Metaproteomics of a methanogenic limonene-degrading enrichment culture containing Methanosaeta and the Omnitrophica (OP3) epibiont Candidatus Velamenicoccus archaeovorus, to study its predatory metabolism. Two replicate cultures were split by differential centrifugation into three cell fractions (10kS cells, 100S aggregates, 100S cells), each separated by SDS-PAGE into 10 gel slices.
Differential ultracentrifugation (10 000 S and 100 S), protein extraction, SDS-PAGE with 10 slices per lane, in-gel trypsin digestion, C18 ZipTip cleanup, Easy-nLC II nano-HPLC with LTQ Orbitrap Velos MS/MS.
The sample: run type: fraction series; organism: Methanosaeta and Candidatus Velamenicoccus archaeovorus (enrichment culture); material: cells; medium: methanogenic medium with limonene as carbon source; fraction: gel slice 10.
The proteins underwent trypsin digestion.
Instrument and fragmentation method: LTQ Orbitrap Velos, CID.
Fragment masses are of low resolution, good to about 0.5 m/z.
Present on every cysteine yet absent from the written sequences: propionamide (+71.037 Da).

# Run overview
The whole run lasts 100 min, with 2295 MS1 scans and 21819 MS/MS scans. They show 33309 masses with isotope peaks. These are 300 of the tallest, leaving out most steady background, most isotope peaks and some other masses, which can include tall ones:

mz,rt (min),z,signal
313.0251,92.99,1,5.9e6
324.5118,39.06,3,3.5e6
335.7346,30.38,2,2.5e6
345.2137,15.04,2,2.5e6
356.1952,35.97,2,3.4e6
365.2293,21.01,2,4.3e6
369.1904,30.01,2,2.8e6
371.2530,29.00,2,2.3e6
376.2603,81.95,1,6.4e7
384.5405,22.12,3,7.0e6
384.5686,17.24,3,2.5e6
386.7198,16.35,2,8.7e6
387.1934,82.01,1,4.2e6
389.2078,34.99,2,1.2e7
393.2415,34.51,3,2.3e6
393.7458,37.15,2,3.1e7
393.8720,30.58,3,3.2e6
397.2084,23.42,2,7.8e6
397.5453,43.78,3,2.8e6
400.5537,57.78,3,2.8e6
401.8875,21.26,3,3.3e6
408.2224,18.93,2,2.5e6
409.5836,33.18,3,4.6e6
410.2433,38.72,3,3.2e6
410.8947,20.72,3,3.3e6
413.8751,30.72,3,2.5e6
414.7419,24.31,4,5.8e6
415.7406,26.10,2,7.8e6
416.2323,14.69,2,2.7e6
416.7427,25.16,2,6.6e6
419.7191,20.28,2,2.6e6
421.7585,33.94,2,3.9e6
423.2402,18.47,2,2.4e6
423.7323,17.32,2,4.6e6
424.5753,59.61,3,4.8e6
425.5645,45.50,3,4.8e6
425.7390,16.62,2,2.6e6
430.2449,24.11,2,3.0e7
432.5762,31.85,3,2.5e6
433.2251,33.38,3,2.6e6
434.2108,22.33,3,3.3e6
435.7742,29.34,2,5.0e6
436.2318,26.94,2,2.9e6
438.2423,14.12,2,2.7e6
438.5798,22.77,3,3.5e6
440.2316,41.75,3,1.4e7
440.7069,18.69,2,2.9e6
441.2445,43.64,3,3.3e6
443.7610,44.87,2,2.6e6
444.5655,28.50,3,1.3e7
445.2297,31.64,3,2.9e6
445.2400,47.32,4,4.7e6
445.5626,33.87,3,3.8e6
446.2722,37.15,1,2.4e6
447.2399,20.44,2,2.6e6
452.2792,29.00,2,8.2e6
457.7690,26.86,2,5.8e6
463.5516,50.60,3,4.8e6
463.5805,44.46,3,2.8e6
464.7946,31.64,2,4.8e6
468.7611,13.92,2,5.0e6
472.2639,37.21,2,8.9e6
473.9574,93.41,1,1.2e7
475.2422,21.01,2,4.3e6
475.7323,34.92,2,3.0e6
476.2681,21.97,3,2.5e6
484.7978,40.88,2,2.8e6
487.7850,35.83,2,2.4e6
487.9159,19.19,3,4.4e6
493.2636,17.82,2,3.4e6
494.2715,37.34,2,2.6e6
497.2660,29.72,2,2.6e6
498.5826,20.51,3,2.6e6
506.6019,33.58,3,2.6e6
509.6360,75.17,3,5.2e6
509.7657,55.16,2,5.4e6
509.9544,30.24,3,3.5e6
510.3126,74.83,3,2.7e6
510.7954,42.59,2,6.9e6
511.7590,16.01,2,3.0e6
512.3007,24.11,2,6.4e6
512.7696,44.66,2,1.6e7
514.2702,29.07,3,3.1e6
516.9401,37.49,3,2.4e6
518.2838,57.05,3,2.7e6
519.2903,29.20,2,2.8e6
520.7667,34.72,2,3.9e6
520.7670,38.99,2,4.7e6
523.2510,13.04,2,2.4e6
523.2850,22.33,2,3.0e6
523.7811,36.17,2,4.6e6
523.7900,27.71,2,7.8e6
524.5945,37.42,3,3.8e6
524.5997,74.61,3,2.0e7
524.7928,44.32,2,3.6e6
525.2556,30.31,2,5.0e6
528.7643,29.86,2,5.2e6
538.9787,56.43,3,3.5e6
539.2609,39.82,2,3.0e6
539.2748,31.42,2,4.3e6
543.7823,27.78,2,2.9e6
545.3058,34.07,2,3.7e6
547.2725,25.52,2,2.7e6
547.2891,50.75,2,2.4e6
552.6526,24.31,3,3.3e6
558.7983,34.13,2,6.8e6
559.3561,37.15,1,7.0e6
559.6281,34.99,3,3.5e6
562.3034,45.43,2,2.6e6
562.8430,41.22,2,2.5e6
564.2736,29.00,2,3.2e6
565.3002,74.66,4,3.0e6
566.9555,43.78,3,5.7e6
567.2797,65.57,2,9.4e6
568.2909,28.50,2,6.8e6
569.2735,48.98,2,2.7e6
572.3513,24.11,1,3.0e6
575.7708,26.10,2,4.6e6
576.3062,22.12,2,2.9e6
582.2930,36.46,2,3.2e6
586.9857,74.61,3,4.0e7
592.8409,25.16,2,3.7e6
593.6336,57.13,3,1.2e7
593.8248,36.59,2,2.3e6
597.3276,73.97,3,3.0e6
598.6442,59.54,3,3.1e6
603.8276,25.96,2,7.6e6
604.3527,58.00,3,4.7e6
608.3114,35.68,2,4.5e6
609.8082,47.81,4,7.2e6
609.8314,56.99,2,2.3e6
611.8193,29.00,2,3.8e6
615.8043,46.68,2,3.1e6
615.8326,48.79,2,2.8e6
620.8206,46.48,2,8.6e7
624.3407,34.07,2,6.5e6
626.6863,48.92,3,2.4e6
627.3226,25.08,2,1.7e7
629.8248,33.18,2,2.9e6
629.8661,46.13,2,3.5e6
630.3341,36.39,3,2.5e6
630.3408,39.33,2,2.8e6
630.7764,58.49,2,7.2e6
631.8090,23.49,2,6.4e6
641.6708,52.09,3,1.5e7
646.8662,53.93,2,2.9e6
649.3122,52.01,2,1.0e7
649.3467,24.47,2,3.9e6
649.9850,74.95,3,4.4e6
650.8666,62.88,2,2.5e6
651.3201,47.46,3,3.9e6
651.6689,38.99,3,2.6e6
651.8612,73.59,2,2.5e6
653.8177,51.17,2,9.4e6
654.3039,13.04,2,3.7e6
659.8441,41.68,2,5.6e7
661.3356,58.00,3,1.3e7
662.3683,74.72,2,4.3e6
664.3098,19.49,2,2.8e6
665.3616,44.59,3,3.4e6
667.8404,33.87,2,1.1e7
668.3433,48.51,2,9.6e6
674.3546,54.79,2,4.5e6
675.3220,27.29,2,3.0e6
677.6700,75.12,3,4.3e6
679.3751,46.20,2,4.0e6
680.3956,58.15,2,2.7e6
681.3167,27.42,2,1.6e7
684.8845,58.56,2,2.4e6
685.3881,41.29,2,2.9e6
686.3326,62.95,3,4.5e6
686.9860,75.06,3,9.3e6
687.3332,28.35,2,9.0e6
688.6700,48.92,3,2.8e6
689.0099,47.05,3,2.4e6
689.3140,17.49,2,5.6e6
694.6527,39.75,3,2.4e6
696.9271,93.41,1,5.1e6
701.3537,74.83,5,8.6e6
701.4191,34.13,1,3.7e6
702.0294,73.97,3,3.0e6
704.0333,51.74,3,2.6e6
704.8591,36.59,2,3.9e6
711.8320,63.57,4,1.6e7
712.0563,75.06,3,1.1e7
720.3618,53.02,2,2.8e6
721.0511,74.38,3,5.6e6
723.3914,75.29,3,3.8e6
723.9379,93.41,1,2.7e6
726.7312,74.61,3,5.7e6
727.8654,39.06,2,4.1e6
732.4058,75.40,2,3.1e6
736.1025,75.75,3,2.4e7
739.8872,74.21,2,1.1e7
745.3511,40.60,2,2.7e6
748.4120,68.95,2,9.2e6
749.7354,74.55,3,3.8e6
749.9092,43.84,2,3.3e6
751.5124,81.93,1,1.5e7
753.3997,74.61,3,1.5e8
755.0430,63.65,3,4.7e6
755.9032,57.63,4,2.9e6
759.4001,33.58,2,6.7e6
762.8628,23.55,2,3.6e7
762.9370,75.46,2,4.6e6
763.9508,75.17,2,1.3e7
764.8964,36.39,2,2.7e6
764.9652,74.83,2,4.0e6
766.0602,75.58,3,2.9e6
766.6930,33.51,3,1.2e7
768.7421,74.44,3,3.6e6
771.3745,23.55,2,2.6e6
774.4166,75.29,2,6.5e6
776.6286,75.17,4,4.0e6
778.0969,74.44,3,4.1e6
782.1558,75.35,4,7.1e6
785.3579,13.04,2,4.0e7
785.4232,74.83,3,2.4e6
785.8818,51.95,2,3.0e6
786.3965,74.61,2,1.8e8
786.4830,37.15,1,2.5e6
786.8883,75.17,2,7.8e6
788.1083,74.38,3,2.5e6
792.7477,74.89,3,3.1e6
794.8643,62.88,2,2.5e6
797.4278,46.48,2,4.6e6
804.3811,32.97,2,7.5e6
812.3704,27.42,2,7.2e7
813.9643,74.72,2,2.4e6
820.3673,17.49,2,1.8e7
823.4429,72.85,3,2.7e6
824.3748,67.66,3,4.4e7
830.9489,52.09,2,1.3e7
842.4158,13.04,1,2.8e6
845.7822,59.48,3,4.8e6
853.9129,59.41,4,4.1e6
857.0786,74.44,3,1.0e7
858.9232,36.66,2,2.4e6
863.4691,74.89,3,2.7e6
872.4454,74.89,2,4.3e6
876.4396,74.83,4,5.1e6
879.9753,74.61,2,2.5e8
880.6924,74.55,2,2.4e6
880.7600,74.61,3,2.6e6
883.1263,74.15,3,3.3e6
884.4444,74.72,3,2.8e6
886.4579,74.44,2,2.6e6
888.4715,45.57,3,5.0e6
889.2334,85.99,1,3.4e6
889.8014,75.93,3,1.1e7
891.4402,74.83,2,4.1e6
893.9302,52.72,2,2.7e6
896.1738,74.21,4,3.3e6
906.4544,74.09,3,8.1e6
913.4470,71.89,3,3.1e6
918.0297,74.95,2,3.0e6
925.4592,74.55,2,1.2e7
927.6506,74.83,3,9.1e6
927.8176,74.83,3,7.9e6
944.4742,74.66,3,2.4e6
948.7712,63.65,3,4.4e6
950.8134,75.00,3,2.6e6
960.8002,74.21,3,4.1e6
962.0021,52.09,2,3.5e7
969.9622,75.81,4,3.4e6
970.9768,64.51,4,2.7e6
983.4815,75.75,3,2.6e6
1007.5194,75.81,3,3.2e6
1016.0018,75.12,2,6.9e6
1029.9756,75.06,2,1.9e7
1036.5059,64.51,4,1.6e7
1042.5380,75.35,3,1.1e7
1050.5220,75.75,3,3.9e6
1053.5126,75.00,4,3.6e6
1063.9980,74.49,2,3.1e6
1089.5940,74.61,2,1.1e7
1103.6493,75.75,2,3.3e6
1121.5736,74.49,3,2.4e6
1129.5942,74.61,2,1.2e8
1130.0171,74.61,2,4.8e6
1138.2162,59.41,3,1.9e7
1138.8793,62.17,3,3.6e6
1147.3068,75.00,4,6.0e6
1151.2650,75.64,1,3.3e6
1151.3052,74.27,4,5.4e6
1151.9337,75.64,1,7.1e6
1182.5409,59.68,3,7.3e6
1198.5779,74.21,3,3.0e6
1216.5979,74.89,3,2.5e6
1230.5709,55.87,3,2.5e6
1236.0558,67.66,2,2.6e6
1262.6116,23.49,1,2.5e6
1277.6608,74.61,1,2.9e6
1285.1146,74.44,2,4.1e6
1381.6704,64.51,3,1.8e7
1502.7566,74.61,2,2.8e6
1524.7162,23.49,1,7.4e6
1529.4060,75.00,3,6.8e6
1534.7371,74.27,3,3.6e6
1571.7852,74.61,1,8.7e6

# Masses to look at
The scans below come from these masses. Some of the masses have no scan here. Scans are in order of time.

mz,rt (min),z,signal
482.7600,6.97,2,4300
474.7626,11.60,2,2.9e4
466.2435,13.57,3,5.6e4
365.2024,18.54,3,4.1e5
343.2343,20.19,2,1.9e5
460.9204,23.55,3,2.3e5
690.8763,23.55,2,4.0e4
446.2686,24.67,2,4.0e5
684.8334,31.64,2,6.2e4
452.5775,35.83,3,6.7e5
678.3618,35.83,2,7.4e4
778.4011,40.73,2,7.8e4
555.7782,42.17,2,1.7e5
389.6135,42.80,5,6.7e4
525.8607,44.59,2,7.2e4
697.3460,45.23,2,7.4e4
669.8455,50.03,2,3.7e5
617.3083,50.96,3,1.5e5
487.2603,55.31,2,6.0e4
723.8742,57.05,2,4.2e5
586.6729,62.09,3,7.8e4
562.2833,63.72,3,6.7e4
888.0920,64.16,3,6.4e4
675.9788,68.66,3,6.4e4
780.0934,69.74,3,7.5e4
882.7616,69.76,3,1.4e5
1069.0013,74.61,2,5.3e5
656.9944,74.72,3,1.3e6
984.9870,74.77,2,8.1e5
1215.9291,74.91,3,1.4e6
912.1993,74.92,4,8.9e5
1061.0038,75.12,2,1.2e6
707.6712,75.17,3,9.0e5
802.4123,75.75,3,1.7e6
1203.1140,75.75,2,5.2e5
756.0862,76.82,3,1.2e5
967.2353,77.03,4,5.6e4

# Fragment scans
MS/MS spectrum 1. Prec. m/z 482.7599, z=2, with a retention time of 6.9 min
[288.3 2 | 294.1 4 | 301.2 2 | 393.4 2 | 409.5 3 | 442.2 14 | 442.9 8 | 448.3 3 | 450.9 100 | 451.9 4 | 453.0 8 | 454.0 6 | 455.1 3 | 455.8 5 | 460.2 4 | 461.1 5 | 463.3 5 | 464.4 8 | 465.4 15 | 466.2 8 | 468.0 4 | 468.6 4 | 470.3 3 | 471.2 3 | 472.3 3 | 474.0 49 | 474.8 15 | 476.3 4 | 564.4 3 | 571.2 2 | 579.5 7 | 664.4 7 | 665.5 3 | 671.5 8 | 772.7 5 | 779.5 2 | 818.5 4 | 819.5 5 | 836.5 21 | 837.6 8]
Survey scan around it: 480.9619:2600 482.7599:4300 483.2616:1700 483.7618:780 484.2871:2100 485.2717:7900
Peak assignments: 294.1: y2 +M[Oxidation]K, 393.4: y3 +V, 464.4: y4 +A, 664.4: y6 +TV, 779.5: y7 +D, 836.5: y8 +G, 301.2: b3 +KGD, 671.5: b7, 819.5: y8-NH3, 474.0: precursor-H2O++, 665.5: y6 isotope, 837.6: y8 isotope
Candidate: KGDTVAVM[Oxidation]K - 0.99

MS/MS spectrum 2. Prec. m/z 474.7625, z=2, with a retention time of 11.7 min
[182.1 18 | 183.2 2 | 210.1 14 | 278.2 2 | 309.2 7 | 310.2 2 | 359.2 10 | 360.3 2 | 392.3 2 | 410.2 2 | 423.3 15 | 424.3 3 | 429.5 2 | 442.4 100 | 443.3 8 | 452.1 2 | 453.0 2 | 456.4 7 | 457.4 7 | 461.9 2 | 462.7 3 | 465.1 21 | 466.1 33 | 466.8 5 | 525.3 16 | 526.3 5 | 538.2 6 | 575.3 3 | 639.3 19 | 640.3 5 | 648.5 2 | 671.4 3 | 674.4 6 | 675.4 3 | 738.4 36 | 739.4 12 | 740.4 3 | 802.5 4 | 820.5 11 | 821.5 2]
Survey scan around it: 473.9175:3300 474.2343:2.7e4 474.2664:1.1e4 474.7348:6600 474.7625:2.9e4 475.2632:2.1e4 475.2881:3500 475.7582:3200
Compared with scan 1, this peptide measures about 15.99 Da lighter. Recurring here: scan 1's b7. Shifted by that mass: that scan's y2 to 278.2, y8 to 820.5.
Peak assignments: 278.2: y2 +MK, 820.5: y8, 671.4: b7, 359.2: y3-H2O, 466.1: precursor-H2O++, 821.5: y8 isotope
Candidate: KGDTVAVMK - 0.90

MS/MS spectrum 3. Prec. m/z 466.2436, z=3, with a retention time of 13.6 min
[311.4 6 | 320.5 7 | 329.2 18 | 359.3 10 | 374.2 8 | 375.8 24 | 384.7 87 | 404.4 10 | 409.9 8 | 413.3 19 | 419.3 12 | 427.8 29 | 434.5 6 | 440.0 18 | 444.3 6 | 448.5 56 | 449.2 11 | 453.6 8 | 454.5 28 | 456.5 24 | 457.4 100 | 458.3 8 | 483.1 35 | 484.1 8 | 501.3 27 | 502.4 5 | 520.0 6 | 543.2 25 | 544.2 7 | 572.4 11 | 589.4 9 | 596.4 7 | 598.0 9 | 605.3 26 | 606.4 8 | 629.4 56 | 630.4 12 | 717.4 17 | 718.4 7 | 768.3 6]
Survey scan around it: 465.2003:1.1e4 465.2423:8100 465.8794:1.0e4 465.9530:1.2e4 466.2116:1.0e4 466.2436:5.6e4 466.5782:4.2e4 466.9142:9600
Peak assignments: 444.3: y4, 501.3: y5 +G, 572.4: y6 +A, 629.4: y7 +G, 427.8: y9++ +PQ, 520.0: y11++ +PS, 598.0: y12++ +R, 359.3: b3 +SDR, 543.2: b5 +PS, 768.3: b7 +PQ, 384.7: b7++, 413.3: b8++ +G, 448.5: b9++ +A, 375.8: b7-H2O++, 404.4: b8-H2O++, 502.4: y5 isotope, 544.2: b5 isotope, 630.4: y7 isotope
Candidate: SDRPSPQGAGTPVK - 0.99

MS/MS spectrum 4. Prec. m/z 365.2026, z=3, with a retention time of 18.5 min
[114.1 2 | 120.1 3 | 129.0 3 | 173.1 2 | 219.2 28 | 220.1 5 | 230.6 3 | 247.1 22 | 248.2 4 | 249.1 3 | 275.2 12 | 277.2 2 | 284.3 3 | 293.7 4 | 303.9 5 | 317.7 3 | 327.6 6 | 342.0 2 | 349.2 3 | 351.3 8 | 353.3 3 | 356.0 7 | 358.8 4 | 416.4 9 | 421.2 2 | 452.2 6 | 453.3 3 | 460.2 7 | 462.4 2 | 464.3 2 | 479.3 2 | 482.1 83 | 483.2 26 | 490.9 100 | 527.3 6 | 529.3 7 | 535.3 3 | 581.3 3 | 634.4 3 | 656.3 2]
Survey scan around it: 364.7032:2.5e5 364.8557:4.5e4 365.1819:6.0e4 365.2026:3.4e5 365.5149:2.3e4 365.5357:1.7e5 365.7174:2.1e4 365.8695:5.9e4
Peak assignments: 275.2: y2 +KK, 284.3: y4++ +EY, 490.9: y8++, 114.1: b1 +[Acetyl]-A, 527.3: b5, 656.3: b6 +E, 482.1: y8-H2O++ or y8-NH3++
Candidate: [Acetyl]-AGKIDEYKK - 0.55

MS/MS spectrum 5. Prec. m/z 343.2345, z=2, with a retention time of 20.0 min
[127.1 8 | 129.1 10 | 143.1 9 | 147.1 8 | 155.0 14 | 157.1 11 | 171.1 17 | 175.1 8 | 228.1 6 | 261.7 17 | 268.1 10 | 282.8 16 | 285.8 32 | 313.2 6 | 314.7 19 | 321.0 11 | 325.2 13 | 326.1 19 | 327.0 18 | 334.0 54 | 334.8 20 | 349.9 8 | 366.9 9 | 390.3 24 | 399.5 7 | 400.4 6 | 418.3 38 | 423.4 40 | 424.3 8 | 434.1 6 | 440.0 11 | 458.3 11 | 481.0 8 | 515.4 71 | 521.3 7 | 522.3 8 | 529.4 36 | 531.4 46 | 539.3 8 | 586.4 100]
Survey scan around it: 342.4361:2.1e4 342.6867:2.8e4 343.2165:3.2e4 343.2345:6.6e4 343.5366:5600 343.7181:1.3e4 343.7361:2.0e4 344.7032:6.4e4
Peak assignments: 147.1: y1 +K, 458.3: y4 +LVV, 529.4: y5 +A, 586.4: y6 +G, 157.1: b2 +VG, 539.3: b6, 521.3: b6-H2O, 313.2: a4, 129.1: a2 or y1-H2O, 334.0: precursor-H2O++
Candidate: VGALVVK - 0.85

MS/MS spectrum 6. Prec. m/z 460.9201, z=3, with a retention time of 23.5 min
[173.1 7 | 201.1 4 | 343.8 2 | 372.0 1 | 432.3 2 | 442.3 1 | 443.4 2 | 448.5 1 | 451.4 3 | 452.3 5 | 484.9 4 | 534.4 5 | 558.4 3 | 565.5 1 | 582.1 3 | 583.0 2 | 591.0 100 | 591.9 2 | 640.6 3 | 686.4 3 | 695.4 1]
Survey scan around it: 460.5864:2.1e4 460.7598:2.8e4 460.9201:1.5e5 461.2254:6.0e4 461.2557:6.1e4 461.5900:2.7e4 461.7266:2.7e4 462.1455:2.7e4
Peak assignments: 484.9: y10++, 534.4: y11++ +V, 591.0: y12++ +L, 640.6: y13++ +V, 201.1: b2 +TV, 173.1: a2
Candidate: TVLVHGGGPSISEK - 0.90

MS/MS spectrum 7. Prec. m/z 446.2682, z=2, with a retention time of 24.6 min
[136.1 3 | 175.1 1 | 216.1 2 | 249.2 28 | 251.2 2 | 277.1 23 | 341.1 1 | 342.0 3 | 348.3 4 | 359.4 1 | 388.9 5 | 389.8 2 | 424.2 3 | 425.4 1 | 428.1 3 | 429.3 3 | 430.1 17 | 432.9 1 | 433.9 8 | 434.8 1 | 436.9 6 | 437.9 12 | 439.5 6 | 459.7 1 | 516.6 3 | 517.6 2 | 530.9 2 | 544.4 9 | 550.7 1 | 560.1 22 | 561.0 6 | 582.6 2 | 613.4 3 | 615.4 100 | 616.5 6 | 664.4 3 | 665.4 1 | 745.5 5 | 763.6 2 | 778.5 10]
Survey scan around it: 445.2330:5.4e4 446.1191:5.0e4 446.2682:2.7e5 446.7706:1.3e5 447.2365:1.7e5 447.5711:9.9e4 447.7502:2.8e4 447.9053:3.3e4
Peak assignments: 544.4: y5, 615.4: y6 +A, 778.5: y7 +Y, 277.1: b2 +IY, 348.3: b3 +A, 745.5: b7, 249.2: a2, 136.1: immonium Y, 616.5: y6 isotope
Candidate: IYAGQVIK - 0.99

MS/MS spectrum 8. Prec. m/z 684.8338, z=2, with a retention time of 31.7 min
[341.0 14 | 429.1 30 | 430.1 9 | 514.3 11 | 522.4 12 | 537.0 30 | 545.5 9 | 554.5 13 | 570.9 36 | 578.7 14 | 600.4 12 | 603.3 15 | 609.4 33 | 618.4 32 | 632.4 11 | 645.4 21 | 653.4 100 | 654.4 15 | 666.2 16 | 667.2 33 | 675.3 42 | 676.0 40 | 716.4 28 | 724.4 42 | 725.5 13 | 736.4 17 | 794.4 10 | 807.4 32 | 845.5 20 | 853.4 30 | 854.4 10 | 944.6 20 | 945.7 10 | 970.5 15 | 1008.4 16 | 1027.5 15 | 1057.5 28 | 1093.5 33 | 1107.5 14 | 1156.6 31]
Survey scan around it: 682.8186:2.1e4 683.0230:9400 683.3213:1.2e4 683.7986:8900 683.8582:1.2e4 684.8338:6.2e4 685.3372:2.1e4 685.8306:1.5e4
Peak assignments: none made
Candidate: no reliable match

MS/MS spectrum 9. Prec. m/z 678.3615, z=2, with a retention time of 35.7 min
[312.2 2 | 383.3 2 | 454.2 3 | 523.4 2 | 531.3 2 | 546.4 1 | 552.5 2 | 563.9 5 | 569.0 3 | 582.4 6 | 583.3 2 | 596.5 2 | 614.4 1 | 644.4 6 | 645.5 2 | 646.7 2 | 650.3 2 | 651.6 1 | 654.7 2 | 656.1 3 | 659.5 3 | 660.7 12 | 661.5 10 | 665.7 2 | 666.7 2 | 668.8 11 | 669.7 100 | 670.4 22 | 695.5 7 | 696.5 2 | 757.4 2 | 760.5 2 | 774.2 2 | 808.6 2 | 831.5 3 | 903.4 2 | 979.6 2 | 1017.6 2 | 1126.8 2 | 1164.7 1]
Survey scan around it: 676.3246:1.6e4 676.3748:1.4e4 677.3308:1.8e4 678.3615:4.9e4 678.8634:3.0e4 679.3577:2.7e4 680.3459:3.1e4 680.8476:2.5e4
Peak assignments: 312.2: y2 +HR, 383.3: y3 +A, 454.2: y4 +A, 582.4: y5 +Q, 695.5: y6 +I, 979.6: y9 +GNI, 563.9: y10++ +F, 531.3: b5-NH3, 644.4: b6-NH3, 757.4: b7-NH3, 669.7: precursor-H2O++, 583.3: y5 isotope, 645.5: b6-NH3 isotope, 696.5: y6 isotope
Candidate: QTFGNIIQAAHR - 0.99

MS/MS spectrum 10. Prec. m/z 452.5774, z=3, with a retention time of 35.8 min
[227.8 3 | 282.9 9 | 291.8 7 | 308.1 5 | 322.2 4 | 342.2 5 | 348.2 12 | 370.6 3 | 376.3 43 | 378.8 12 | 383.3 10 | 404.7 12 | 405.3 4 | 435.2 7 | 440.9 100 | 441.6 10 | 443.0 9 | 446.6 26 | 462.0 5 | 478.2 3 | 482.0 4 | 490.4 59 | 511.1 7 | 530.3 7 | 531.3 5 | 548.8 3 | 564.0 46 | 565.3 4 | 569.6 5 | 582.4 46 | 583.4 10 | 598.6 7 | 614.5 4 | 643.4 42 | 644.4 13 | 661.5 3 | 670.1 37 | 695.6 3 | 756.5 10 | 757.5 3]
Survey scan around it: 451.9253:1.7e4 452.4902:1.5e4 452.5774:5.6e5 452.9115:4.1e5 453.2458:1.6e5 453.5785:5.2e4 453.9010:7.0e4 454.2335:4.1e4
Same neutral mass as scan 9, at another charge and at about the same time. Shared peaks include that scan's y3, y5 and y10++.
Peak assignments: 383.3: y3 +AHR, 227.8: y4++ +A, 582.4: y5 +Q, 291.8: y5++, 348.2: y6++ +I, 404.7: y7++ +I, 462.0: y8++ +N, 490.4: y9++ +G, 564.0: y10++ +F, 376.3: y10+++, 614.5: y11++ +T, 661.5: b6, 565.3: y5-NH3, 530.3: b5-H2O, 756.5: b7-H2O, 378.8: b7-H2O++, 443.0: b8-H2O++, 446.6: precursor-H2O+++, 583.4: y5 isotope, 757.5: b7-H2O isotope
Candidate: QTFGNIIQAAHR - 0.99

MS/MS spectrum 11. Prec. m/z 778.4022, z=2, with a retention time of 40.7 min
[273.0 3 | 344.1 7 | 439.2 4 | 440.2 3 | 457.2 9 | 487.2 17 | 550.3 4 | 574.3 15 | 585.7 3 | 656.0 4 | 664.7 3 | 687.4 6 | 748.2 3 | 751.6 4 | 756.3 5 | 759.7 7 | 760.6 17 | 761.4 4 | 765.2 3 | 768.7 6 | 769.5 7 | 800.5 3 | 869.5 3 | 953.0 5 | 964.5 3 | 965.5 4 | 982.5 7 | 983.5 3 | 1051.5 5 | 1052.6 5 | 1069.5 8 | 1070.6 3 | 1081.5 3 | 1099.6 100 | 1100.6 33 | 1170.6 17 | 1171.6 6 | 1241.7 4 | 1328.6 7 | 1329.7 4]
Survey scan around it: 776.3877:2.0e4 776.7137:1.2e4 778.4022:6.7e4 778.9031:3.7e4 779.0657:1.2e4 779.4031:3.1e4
Peak assignments: none made
Candidate: no reliable match

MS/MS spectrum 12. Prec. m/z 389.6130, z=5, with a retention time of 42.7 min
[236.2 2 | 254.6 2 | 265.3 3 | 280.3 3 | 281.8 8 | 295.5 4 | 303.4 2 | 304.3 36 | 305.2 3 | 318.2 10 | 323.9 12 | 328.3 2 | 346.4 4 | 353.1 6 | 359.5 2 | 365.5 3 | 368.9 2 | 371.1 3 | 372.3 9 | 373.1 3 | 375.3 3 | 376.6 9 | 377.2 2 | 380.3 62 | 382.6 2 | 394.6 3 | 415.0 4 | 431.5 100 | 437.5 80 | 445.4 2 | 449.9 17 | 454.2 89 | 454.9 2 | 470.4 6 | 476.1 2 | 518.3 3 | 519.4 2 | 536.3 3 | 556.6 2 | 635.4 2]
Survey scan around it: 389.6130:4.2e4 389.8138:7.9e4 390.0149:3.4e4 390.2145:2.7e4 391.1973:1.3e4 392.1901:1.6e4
Peak assignments: 437.5: y12+++, 536.3: b4, 318.2: b5++ +V, 454.9: b8++ +EGS, 371.1: b3-H2O, 372.3: b3-NH3, 373.1: b3-NH3 isotope
Candidate: MKEFVEGSHAVAEIIKR - 0.99

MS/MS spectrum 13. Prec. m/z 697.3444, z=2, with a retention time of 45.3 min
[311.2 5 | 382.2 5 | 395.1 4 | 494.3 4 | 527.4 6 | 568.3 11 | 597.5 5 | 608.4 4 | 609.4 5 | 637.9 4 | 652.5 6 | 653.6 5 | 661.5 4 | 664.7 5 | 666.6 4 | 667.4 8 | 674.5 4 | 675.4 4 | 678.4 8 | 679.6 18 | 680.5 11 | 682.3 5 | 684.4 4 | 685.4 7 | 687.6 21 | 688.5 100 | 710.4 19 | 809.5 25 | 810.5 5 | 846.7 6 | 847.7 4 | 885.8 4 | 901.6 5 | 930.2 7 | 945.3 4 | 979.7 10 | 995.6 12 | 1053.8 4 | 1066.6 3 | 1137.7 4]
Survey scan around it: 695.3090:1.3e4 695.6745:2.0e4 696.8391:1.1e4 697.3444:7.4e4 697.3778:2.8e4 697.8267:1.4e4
Peak assignments: 395.1: y3 +YGR, 494.3: y4 +V, 609.4: y5 +D, 710.4: y6 +T, 809.5: y7 +V, 995.6: y8 +W, 1066.6: y9 +A, 1137.7: y10 +A, 684.4: b6, 311.2: b3-NH3, 382.2: b4-NH3, 568.3: b5-NH3, 667.4: b6-NH3, 688.5: precursor-H2O++, 810.5: y7 isotope
Candidate: QQAAWVTDVYGR - 0.99

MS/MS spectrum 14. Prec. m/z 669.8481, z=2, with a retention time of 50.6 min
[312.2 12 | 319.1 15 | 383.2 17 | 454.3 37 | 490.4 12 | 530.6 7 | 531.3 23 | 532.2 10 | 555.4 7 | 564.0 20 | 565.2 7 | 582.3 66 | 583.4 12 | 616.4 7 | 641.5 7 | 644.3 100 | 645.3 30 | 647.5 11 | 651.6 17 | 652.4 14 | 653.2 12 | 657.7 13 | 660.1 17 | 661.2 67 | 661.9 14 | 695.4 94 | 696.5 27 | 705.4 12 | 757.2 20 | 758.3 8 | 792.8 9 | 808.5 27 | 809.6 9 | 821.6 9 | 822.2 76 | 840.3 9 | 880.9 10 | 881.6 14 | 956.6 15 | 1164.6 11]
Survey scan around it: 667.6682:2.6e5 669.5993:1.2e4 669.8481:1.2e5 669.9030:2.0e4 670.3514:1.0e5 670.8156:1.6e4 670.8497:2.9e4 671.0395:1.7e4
Against scan 9, this peptide measures about 17.03 Da lighter. Shared peaks include scan 9's y2, y3, y4, y5, y6 and y10++.
Peak assignments: 312.2: y2 +HR, 383.2: y3 +A, 454.3: y4 +A, 582.3: y5 +Q, 695.4: y6 +I, 808.5: y7 +I, 490.4: y9++ +GN, 564.0: y10++ +F, 531.3: b5, 644.3: b6 +I, 956.6: b9 +IQA, 1164.6: b11 +AH, 616.4: a6, 661.2: precursor-H2O++, 532.2: b5 isotope, 583.4: y5 isotope, 645.3: b6 isotope, 696.5: y6 isotope, 809.6: y7 isotope
Candidate: [Gln->pyro-Glu]-QTFGNIIQAAHR - 0.99

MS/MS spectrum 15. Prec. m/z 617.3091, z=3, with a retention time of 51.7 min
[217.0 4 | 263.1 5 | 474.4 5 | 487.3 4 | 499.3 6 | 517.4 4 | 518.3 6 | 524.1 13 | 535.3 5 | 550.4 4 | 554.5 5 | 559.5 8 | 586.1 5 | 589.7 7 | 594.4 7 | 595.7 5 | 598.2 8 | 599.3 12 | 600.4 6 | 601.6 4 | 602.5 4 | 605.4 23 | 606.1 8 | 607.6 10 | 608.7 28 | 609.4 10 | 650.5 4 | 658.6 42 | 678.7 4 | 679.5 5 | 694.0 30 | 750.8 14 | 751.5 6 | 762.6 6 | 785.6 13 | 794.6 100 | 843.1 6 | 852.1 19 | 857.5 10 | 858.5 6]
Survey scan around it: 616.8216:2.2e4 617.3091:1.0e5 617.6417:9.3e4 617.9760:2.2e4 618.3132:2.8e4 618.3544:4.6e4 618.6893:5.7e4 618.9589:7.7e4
Peak assignments: 499.3: y4, 857.5: y7 +DKD, 559.5: y9++ +M[Oxidation]I, 608.7: y10++ +V, 658.6: y11++ +V, 694.0: y12++ +A, 750.8: y13++ +N, 794.6: y14++ +S, 852.1: y15++ +D, 263.1: b2 +FD, 535.3: b5 +SNA, 785.6: y14-H2O++, 858.5: y7 isotope
Candidate: FDSNAVVM[Oxidation]IDKDLNPR - 0.99

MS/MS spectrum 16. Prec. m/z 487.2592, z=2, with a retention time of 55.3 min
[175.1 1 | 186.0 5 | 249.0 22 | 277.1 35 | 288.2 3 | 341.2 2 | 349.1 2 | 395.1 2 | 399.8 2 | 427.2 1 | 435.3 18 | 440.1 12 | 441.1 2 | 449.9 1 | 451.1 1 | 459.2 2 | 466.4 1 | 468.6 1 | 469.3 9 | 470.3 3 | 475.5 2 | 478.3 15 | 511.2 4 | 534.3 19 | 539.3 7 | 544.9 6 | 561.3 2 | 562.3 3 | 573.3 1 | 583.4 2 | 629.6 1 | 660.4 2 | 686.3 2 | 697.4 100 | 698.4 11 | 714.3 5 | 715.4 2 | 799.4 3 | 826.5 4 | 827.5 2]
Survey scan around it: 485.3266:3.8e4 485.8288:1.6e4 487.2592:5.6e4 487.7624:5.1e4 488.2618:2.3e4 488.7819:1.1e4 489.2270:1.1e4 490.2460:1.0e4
Peak assignments: 175.1: y1 +R, 288.2: y2 +L, 435.3: y3 +F, 534.3: y4 +V, 697.4: y5 +Y, 826.5: y6 +E, 277.1: b2 +FE, 440.1: b3 +Y, 539.3: b4 +V, 686.3: b5 +F, 799.4: b6 +L, 249.0: a2, 511.2: a4, 478.3: precursor-H2O++, 441.1: b3 isotope, 698.4: y5 isotope, 827.5: y6 isotope
Candidate: FEYVFLR - 0.99

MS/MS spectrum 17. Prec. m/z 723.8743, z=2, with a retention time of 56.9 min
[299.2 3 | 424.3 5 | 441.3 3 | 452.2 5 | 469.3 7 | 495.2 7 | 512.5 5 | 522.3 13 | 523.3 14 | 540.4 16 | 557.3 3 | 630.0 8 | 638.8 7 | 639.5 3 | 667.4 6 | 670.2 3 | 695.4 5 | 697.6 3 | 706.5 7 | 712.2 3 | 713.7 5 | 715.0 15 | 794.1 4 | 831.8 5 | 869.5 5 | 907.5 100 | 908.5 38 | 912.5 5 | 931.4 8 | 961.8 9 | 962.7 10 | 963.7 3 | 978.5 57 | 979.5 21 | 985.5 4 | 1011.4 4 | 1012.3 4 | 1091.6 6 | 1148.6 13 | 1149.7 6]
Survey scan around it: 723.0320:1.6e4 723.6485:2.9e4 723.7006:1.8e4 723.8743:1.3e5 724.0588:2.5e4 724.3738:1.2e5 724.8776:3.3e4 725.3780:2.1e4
Peak assignments: 695.4: y5, 907.5: y7 +PD, 978.5: y8 +A, 1091.6: y9 +L, 1148.6: y10 +G, 638.8: y11++ +Q, 667.4: y12++ +G, 299.2: b3 +IGQ, 469.3: b5 +GL, 540.4: b6 +A, 630.0: y11-H2O++, 452.2: b5-NH3, 522.3: b6-H2O, 523.3: b6-NH3, 441.3: a5, 715.0: precursor-H2O++, 908.5: y7 isotope, 979.5: y8 isotope, 1149.7: y10 isotope
Candidate: IGQGLAPDMEFIR - 0.99

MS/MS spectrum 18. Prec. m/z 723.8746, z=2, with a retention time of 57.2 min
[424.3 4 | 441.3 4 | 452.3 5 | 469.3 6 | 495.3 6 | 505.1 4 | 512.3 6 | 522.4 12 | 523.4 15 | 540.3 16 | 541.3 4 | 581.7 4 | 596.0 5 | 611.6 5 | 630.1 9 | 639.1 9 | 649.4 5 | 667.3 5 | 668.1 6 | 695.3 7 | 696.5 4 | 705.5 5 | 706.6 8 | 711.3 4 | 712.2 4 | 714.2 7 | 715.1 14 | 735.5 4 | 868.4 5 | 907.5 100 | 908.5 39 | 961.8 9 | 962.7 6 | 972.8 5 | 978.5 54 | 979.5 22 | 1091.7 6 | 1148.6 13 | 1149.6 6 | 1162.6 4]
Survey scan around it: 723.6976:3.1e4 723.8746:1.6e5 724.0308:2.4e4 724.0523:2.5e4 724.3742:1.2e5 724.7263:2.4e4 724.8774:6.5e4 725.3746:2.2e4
Same precursor as scan 17 and at about the same time. Shared peaks include scan 17's b5, b6, y5, y7, y8, y9, y10 and y11++.
Peak assignments: 695.3: y5, 907.5: y7 +PD, 978.5: y8 +A, 1091.7: y9 +L, 1148.6: y10 +G, 639.1: y11++ +Q, 469.3: b5, 540.3: b6 +A, 630.1: y11-H2O++, 452.3: b5-NH3, 522.4: b6-H2O, 523.4: b6-NH3, 735.5: b8-NH3, 441.3: a5, 512.3: a6, 715.1: precursor-H2O++, 541.3: b6 isotope, 696.5: y5 isotope, 908.5: y7 isotope, 979.5: y8 isotope, 1149.6: y10 isotope
Candidate: IGQGLAPDMEFIR - 0.99

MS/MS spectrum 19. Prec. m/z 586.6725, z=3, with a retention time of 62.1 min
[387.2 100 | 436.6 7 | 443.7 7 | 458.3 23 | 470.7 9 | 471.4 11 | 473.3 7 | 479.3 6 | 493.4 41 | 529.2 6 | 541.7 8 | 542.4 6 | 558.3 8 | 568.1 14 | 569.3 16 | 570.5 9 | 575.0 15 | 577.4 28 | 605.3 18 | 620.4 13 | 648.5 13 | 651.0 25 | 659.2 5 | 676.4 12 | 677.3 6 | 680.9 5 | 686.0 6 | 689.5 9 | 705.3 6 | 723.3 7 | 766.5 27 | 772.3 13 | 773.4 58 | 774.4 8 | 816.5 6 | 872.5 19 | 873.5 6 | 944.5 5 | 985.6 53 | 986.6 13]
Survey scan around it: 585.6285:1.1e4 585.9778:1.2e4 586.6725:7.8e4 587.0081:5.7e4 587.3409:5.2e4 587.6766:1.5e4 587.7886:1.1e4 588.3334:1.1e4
Peak assignments: 458.3: y4, 605.3: y5 +F, 676.4: y6 +A, 773.4: y7 +P, 387.2: y7++, 443.7: y8++ +L, 766.5: y14++, 872.5: b8, 985.6: b9 +L, 493.4: b9++, 577.4: b11++ +PA, 651.0: b12++ +F, 677.3: y6 isotope, 774.4: y7 isotope, 873.5: b8 isotope, 986.6: b9 isotope
Candidate: ILNIHPALLPAFPGER - 0.90

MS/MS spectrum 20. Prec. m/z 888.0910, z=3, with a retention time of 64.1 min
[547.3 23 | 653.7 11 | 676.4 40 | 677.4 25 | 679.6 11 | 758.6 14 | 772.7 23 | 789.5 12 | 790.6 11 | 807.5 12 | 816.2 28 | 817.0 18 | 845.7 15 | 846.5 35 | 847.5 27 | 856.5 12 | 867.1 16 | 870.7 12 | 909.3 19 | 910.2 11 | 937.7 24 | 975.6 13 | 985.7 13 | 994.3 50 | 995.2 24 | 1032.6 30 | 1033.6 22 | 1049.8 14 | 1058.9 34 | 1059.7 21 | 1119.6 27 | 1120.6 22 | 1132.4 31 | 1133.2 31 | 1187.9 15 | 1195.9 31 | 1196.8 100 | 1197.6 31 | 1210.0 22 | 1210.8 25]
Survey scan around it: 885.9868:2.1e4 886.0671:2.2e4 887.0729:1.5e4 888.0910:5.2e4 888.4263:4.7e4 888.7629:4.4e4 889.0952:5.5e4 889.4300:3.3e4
Peak assignments: 547.3: y4, 676.4: y5 +E, 789.5: y6 +I, 846.5: y7 +G, 975.6: y8 +E, 1032.6: y9 +G, 1119.6: y10 +S, 653.7: y11++ +W, 679.6: b11++, 772.7: b12++ +W, 909.3: b15++ +SGE, 937.7: b16++ +G, 994.3: b17++ +I, 1058.9: b18++ +E, 1132.4: b19++ +F, 1195.9: b20++ +Q, 816.2: b13++ or y13++, 1033.6: y9 isotope, 1120.6: y10 isotope
Candidate: M[Oxidation]PPIIKDYGYYWSGEGIEFQPR - 0.99

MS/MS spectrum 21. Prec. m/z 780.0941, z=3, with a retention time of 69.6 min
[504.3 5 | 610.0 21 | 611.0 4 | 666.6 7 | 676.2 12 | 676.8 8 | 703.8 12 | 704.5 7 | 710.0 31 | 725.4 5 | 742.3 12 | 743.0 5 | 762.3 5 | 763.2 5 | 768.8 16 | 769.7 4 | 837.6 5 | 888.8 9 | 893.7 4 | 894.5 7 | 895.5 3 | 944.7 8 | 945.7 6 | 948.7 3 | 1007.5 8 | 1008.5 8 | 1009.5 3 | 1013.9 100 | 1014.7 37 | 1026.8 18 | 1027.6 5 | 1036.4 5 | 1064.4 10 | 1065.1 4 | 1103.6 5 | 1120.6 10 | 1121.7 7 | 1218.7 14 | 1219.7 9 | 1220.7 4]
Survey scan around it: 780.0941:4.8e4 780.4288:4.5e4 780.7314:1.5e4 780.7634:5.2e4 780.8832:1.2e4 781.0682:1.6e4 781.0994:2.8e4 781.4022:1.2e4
Peak assignments: 504.3: y4, 893.7: y7 +IYI, 1008.5: y8 +D, 1218.7: y10 +PL, 610.0: y10++, 666.6: y11++ +L, 1013.9: y17++, 676.2: y17+++, 1064.4: y18++ +T, 710.0: y18+++, 742.3: y19+++ +P, 894.5: b8, 1007.5: b9 +I, 1120.6: b10 +L, 895.5: b8 isotope, 1009.5: y8 isotope, 1219.7: y10 isotope
Candidate: NPTPQQIDILPLDIYINDKK - 0.99

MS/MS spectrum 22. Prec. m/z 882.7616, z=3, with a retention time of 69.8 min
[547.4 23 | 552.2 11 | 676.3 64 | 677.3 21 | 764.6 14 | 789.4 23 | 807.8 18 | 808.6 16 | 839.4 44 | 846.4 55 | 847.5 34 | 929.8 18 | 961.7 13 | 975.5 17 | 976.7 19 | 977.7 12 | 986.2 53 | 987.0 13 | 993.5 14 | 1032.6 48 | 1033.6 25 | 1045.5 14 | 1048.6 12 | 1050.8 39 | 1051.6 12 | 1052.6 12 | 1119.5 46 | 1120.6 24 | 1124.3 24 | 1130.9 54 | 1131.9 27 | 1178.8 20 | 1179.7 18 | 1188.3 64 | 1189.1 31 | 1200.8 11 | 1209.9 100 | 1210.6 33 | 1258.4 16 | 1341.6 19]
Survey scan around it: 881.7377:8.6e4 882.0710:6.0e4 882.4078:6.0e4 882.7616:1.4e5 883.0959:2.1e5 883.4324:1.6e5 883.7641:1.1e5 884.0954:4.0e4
Compared with scan 20, this peptide measures about 15.99 Da lighter. Shared peaks include scan 20's y4, y5, y6, y7, y8, y9 and y10. Shifted by that mass, divided by the ion's charge: scan 20's b12++ to 764.6, b16++ to 929.8, b17++ to 986.2, b18++ to 1050.8, b19++ to 1124.3.
Peak assignments: 547.4: y4, 676.3: y5 +E, 789.4: y6 +I, 846.4: y7 +G, 975.5: y8 +E, 1032.6: y9 +G, 1119.5: y10 +S, 1209.9: y20++, 1258.4: y21++ +P, 839.4: y21+++, 552.2: b5, 1341.6: b11, 764.6: b12++ +W, 929.8: b16++, 986.2: b17++ +I, 1050.8: b18++ +E, 1124.3: b19++ +F, 1188.3: b20++ +Q, 807.8: b13++ or y13-NH3++, 677.3: y5 isotope, 847.5: y7 isotope, 1033.6: y9 isotope, 1120.6: y10 isotope
Candidate: MPPIIKDYGYYWSGEGIEFQPR - 0.99

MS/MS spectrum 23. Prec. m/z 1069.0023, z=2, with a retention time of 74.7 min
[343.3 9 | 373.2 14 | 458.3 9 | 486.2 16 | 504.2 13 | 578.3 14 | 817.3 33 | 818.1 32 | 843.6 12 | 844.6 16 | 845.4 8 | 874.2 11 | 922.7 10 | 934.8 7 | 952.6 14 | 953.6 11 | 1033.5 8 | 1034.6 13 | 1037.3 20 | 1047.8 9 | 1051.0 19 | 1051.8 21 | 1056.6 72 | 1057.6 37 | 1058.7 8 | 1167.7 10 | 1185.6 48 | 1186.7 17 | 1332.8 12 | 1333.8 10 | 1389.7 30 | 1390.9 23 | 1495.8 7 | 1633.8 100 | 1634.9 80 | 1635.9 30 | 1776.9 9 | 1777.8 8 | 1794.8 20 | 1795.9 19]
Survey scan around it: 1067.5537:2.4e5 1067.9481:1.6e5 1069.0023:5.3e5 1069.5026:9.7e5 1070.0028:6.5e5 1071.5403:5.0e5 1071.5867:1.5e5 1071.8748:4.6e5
Peak assignments: 343.3: y3 +PVK, 844.6: y7, 1056.6: y9 +PD, 1185.6: y10 +E, 1332.8: y11 +F, 1389.7: y12 +G, 1633.8: y14 +PF, 817.3: y14++, 874.2: y15++ +L, 504.2: b4, 952.6: b8, 1495.8: b13, 1794.8: b15 +WL, 1167.7: y10-H2O, 373.2: b3-H2O, 486.2: b4-H2O, 1776.9: b15-H2O, 1057.6: y9 isotope, 1186.7: y10 isotope, 1333.8: y11 isotope, 1390.9: y12 isotope, 1634.9: y14 isotope, 1795.9: b15 isotope
Candidate: EM[Oxidation]NLPFGFEPDSDWLPVK - 0.99

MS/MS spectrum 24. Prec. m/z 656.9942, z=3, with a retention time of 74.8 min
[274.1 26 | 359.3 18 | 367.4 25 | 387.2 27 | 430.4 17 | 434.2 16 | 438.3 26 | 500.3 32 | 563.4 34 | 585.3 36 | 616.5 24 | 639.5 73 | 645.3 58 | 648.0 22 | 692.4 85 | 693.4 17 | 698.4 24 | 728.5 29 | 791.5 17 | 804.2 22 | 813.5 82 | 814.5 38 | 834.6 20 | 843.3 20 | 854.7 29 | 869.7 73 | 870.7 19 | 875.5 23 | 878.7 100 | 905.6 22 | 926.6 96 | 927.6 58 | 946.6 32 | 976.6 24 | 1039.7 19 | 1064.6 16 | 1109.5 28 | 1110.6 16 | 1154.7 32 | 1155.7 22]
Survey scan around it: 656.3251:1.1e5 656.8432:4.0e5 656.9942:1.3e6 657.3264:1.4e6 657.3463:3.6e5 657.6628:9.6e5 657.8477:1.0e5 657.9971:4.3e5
Peak assignments: 434.2: y4, 563.4: y5 +E, 692.4: y6 +E, 791.5: y7 +V, 905.6: y8 +N, 976.6: y9 +A, 843.3: y15++, 878.7: y16++ +A, 616.5: b6, 1064.6: b10, 639.5: b12++ +NV, 804.2: b15++ +EEA, 854.7: b16++ +T, 693.4: y6 isotope
Candidate: NVASMITYLANVEEATSR - 0.99

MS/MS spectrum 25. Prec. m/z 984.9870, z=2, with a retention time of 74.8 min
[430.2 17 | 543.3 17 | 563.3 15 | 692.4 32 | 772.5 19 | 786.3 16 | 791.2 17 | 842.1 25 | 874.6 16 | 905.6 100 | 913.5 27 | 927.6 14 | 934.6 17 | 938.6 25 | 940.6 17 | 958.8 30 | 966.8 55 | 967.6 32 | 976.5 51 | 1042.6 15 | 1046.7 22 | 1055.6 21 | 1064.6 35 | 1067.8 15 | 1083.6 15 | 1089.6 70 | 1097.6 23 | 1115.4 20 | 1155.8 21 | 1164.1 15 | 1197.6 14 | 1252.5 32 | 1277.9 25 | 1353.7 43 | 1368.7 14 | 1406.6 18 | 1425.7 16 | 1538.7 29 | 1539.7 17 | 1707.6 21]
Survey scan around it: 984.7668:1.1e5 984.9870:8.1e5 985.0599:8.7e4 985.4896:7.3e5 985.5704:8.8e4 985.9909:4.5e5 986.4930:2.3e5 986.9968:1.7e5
Same neutral mass as scan 24, in a different charge state and at about the same time. Shared peaks include scan 24's b10, y5, y6, y7, y8 and y9.
Peak assignments: 563.3: y5, 692.4: y6 +E, 791.2: y7 +V, 905.6: y8 +N, 976.5: y9 +A, 1089.6: y10 +L, 1252.5: y11 +Y, 1353.7: y12 +T, 1064.6: b10, 1277.9: b12 +NV, 1406.6: b13 +E, 1707.6: b16 +EAT, 1046.7: b10-H2O
Candidate: NVASMITYLANVEEATSR - 0.99

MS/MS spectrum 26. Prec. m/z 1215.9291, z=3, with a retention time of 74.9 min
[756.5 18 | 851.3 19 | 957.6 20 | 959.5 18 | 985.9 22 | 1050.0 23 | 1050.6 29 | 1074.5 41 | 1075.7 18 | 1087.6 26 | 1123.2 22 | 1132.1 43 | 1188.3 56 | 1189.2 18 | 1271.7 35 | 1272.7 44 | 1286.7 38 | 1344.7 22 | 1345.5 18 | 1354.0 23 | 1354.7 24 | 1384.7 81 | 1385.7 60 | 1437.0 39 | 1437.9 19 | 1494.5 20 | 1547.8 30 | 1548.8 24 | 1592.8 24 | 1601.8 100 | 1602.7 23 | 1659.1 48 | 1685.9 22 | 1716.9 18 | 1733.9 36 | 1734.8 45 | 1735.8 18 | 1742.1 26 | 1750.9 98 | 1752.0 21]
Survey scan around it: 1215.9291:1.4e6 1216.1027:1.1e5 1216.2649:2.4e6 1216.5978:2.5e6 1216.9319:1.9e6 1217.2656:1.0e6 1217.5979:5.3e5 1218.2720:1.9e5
Peak assignments: 959.5: y9, 1074.5: y10 +D, 1384.7: y12 +YF, 1547.8: y13 +Y, 1733.9: y15 +GE, 1188.3: y22++, 1354.0: y25++ +PYA, 1271.7: b12, 985.9: b20++, 1050.0: b21++ +E, 1286.7: b24++ +YYF, 1437.0: b27++ +DNA, 1494.5: b28++ +D, 1716.9: y15-NH3, 1075.7: y10 isotope, 1385.7: y12 isotope, 1548.8: y13 isotope, 1734.8: y15 isotope
Candidate: AIVKDDPNSPYAPAAAFALGEYYFDNADTLNAIK - 0.90

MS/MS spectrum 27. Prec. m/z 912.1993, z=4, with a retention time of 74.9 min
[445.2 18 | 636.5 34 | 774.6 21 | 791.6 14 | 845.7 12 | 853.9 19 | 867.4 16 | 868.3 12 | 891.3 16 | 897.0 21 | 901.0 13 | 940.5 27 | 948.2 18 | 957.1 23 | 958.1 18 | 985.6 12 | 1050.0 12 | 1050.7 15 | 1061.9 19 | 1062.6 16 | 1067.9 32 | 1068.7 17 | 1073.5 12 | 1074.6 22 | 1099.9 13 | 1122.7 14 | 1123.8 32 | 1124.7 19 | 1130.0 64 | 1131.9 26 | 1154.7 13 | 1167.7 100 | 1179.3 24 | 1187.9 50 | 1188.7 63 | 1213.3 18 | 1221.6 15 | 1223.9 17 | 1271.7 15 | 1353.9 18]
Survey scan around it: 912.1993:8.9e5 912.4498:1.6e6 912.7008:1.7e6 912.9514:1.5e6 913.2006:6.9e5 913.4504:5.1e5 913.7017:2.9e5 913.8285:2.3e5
Same neutral mass as scan 26, at another charge and at about the same time. Shared peaks include that scan's b12, b20++, b21++, y10, y22++ and y25++.
Peak assignments: 445.2: y4, 774.6: y7 +DTL, 845.7: y8 +A, 1074.6: y10 +DN, 1221.6: y11 +F, 1187.9: y22++, 1223.9: y23++ +A, 1353.9: y25++ +PY, 940.5: b9, 1271.7: b12 +PYA, 636.5: b12++, 791.6: b16++, 957.1: b19++ +FAL, 985.6: b20++ +G, 1050.0: b21++ +E, 1131.9: b22++ +Y, 1213.3: b23++ +Y, 1179.3: y22-H2O++, 948.2: b19-H2O++, 1122.7: b22-H2O++
Candidate: AIVKDDPNSPYAPAAAFALGEYYFDNADTLNAIK - 0.90

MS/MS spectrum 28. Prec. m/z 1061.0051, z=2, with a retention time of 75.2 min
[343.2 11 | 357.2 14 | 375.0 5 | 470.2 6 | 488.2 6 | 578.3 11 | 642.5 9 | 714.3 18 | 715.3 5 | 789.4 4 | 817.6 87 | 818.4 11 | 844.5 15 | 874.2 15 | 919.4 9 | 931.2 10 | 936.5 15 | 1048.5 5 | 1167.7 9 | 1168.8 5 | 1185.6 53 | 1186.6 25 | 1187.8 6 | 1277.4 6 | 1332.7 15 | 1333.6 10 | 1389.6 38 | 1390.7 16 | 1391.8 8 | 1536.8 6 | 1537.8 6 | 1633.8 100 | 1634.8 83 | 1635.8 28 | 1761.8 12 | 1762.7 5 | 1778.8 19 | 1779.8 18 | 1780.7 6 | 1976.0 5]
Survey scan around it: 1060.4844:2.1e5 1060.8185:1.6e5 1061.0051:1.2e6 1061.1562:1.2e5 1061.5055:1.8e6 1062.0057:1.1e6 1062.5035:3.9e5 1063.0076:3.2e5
Relative to scan 23, this peptide measures about 15.99 Da lighter. The peaks in common include scan 23's y3, y7, y10, y11, y12, y14, y14++ and y15++. Moved by the same mass: scan 23's b4 to 488.2, b8 to 936.5, b15 to 1778.8.
Peak assignments: 343.2: y3 +PVK, 642.5: y5 +WL, 844.5: y7 +SD, 1185.6: y10 +EPD, 1332.7: y11 +F, 1389.6: y12 +G, 1536.8: y13 +F, 1633.8: y14 +P, 817.6: y14++, 874.2: y15++ +L, 931.2: y16++ +N, 375.0: b3 +EMN, 488.2: b4 +L, 789.4: b7 +PFG, 936.5: b8 +F, 1277.4: b11 +EPD, 1778.8: b15, 1167.7: y10-H2O, 357.2: b3-H2O, 470.2: b4-H2O, 714.3: b6-H2O, 919.4: b8-NH3, 1048.5: b9-NH3, 1761.8: b15-NH3, 1168.8: y10-H2O isotope, 1186.6: y10 isotope, 1333.6: y11 isotope, 1390.7: y12 isotope, 1537.8: y13 isotope, 1634.8: y14 isotope, 1762.7: b15-NH3 isotope, 1779.8: b15 isotope
Candidate: EMNLPFGFEPDSDWLPVK - 0.99

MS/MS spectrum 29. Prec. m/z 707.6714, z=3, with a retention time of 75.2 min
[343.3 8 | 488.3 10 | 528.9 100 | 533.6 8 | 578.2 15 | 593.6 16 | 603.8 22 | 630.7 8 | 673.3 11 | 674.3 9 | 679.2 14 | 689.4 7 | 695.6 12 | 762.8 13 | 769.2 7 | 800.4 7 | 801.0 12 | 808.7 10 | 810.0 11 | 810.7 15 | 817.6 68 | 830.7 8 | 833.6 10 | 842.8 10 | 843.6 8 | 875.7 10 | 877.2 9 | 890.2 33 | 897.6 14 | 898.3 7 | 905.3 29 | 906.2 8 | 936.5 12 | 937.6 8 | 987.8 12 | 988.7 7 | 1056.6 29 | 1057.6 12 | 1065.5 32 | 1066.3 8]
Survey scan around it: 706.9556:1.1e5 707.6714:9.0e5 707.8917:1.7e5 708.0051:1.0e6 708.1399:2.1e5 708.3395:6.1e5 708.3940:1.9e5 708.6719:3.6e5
The same neutral mass as scan 28, in a different charge state and at about the same time. Recurring here: that scan's b4, b8, y3 and y14++.
Peak assignments: 343.3: y3 +PVK, 1056.6: y9, 528.9: y9++, 593.6: y10++ +E, 695.6: y12++ +GF, 769.2: y13++ +F, 817.6: y14++ +P, 488.3: b4, 936.5: b8, 1065.5: b9 +E, 533.6: b9++, 833.6: b14++, 890.2: b15++ +L, 808.7: y14-H2O++, 987.8: y17-H2O++ or b17++, 937.6: b8 isotope, 1057.6: y9 isotope, 1066.3: b9 isotope
Candidate: EMNLPFGFEPDSDWLPVK - 0.90

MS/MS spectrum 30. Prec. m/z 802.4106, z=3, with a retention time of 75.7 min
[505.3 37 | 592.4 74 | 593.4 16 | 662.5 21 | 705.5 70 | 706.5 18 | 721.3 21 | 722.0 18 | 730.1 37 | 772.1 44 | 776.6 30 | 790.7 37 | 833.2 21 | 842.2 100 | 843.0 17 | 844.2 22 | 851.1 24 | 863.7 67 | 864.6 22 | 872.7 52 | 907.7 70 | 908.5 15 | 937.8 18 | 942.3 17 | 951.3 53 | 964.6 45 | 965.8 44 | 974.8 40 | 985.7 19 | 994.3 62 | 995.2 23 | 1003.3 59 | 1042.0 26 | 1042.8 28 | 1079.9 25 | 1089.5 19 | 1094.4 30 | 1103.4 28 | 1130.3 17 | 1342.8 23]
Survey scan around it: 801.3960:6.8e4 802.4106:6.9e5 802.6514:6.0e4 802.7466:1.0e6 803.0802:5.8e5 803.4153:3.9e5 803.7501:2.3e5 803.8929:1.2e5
Peak assignments: 505.3: y5, 592.4: y6 +S, 705.5: y7 +L, 776.6: y8 +A, 863.7: y9 +S, 964.6: y10 +T, 844.2: y16++, 872.7: y17++ +G, 974.8: y19++ +GF, 1003.3: y20++ +G, 1103.4: y22++ +SL, 662.5: b7, 1342.8: b13, 772.1: b15++ +VT, 851.1: b17++ +SA, 907.7: b18++ +L, 951.3: b19++ +S, 1079.9: b22++ +SLG, 1130.3: b23++ +T, 842.2: b17-H2O++, 942.3: b19-H2O++, 985.7: b20-H2O++, 593.4: y6 isotope, 706.5: y7 isotope, 864.6: y9 isotope
Candidate: SISLGGFGPFYTDVTSALSSLGTK - 0.99

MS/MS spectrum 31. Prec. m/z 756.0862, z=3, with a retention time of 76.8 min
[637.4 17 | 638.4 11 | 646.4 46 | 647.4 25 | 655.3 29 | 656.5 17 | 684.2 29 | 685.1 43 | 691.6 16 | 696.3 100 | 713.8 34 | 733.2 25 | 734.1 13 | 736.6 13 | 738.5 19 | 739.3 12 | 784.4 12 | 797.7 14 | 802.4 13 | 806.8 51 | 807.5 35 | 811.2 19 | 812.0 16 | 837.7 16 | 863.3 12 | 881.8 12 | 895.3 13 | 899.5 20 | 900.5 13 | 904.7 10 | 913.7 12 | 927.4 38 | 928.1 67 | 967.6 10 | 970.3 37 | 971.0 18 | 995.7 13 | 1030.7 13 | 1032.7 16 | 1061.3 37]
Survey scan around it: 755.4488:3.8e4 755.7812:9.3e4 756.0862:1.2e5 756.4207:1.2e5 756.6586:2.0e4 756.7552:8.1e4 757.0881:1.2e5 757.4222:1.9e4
Peak assignments: 646.4: y6, 733.2: y14++, 806.8: y15++ +F, 863.3: y16++ +I, 913.7: y17++ +T, 970.3: y18++ +L, 655.3: b6, 899.5: b8 +FP, 811.2: b15++, 637.4: b6-H2O, 784.4: b7-H2O, 647.4: y6 isotope, 900.5: b8 isotope
Candidate: IDVLTIFPSMFGSVLGESIIK - 0.90

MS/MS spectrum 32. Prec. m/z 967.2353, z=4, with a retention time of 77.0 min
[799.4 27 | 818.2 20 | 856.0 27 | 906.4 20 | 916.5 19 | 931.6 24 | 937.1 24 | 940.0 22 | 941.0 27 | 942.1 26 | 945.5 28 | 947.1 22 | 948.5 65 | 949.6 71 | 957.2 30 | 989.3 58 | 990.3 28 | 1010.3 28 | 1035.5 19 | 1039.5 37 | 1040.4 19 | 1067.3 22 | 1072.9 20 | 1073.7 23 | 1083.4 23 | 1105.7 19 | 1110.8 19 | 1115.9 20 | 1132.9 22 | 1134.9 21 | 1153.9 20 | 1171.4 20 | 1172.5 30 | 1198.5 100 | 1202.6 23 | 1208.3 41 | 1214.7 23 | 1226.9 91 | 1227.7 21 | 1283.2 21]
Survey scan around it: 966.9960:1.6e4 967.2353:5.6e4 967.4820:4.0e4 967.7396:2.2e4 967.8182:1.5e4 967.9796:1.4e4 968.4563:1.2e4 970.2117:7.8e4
Peak assignments: none made
Candidate: no reliable match

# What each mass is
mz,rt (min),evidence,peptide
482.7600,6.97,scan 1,KGDTVAVM[Oxidation]K
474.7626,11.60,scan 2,KGDTVAVMK
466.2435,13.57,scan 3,SDRPSPQGAGTPVK
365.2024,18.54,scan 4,[Acetyl]-AGKIDEYKK (uncertain)
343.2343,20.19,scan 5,VGALVVK
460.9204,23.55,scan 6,TVLVHGGGPSISEK
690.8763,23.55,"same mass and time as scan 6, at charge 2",TVLVHGGGPSISEK
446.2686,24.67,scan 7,IYAGQVIK
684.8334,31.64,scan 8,not assigned
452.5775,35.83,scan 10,QTFGNIIQAAHR
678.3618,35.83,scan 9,QTFGNIIQAAHR
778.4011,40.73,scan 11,not assigned
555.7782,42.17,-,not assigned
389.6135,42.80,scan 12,MKEFVEGSHAVAEIIKR
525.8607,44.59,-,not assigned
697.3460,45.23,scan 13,QQAAWVTDVYGR
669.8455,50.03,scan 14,[Gln->pyro-Glu]-QTFGNIIQAAHR
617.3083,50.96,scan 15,FDSNAVVM[Oxidation]IDKDLNPR
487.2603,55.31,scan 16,FEYVFLR
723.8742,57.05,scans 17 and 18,IGQGLAPDMEFIR
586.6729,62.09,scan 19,ILNIHPALLPAFPGER
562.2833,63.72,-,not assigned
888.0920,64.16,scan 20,M[Oxidation]PPIIKDYGYYWSGEGIEFQPR
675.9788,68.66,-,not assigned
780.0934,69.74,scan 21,NPTPQQIDILPLDIYINDKK
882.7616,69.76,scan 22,MPPIIKDYGYYWSGEGIEFQPR
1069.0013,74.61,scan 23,EM[Oxidation]NLPFGFEPDSDWLPVK
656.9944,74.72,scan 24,NVASMITYLANVEEATSR
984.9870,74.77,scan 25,NVASMITYLANVEEATSR
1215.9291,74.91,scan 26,AIVKDDPNSPYAPAAAFALGEYYFDNADTLNAIK
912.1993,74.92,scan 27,AIVKDDPNSPYAPAAAFALGEYYFDNADTLNAIK
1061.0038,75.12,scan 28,EMNLPFGFEPDSDWLPVK
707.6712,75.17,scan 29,EMNLPFGFEPDSDWLPVK
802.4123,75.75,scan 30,SISLGGFGPFYTDVTSALSSLGTK
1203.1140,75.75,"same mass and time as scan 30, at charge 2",SISLGGFGPFYTDVTSALSSLGTK
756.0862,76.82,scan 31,IDVLTIFPSMFGSVLGESIIK
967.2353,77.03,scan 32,not assigned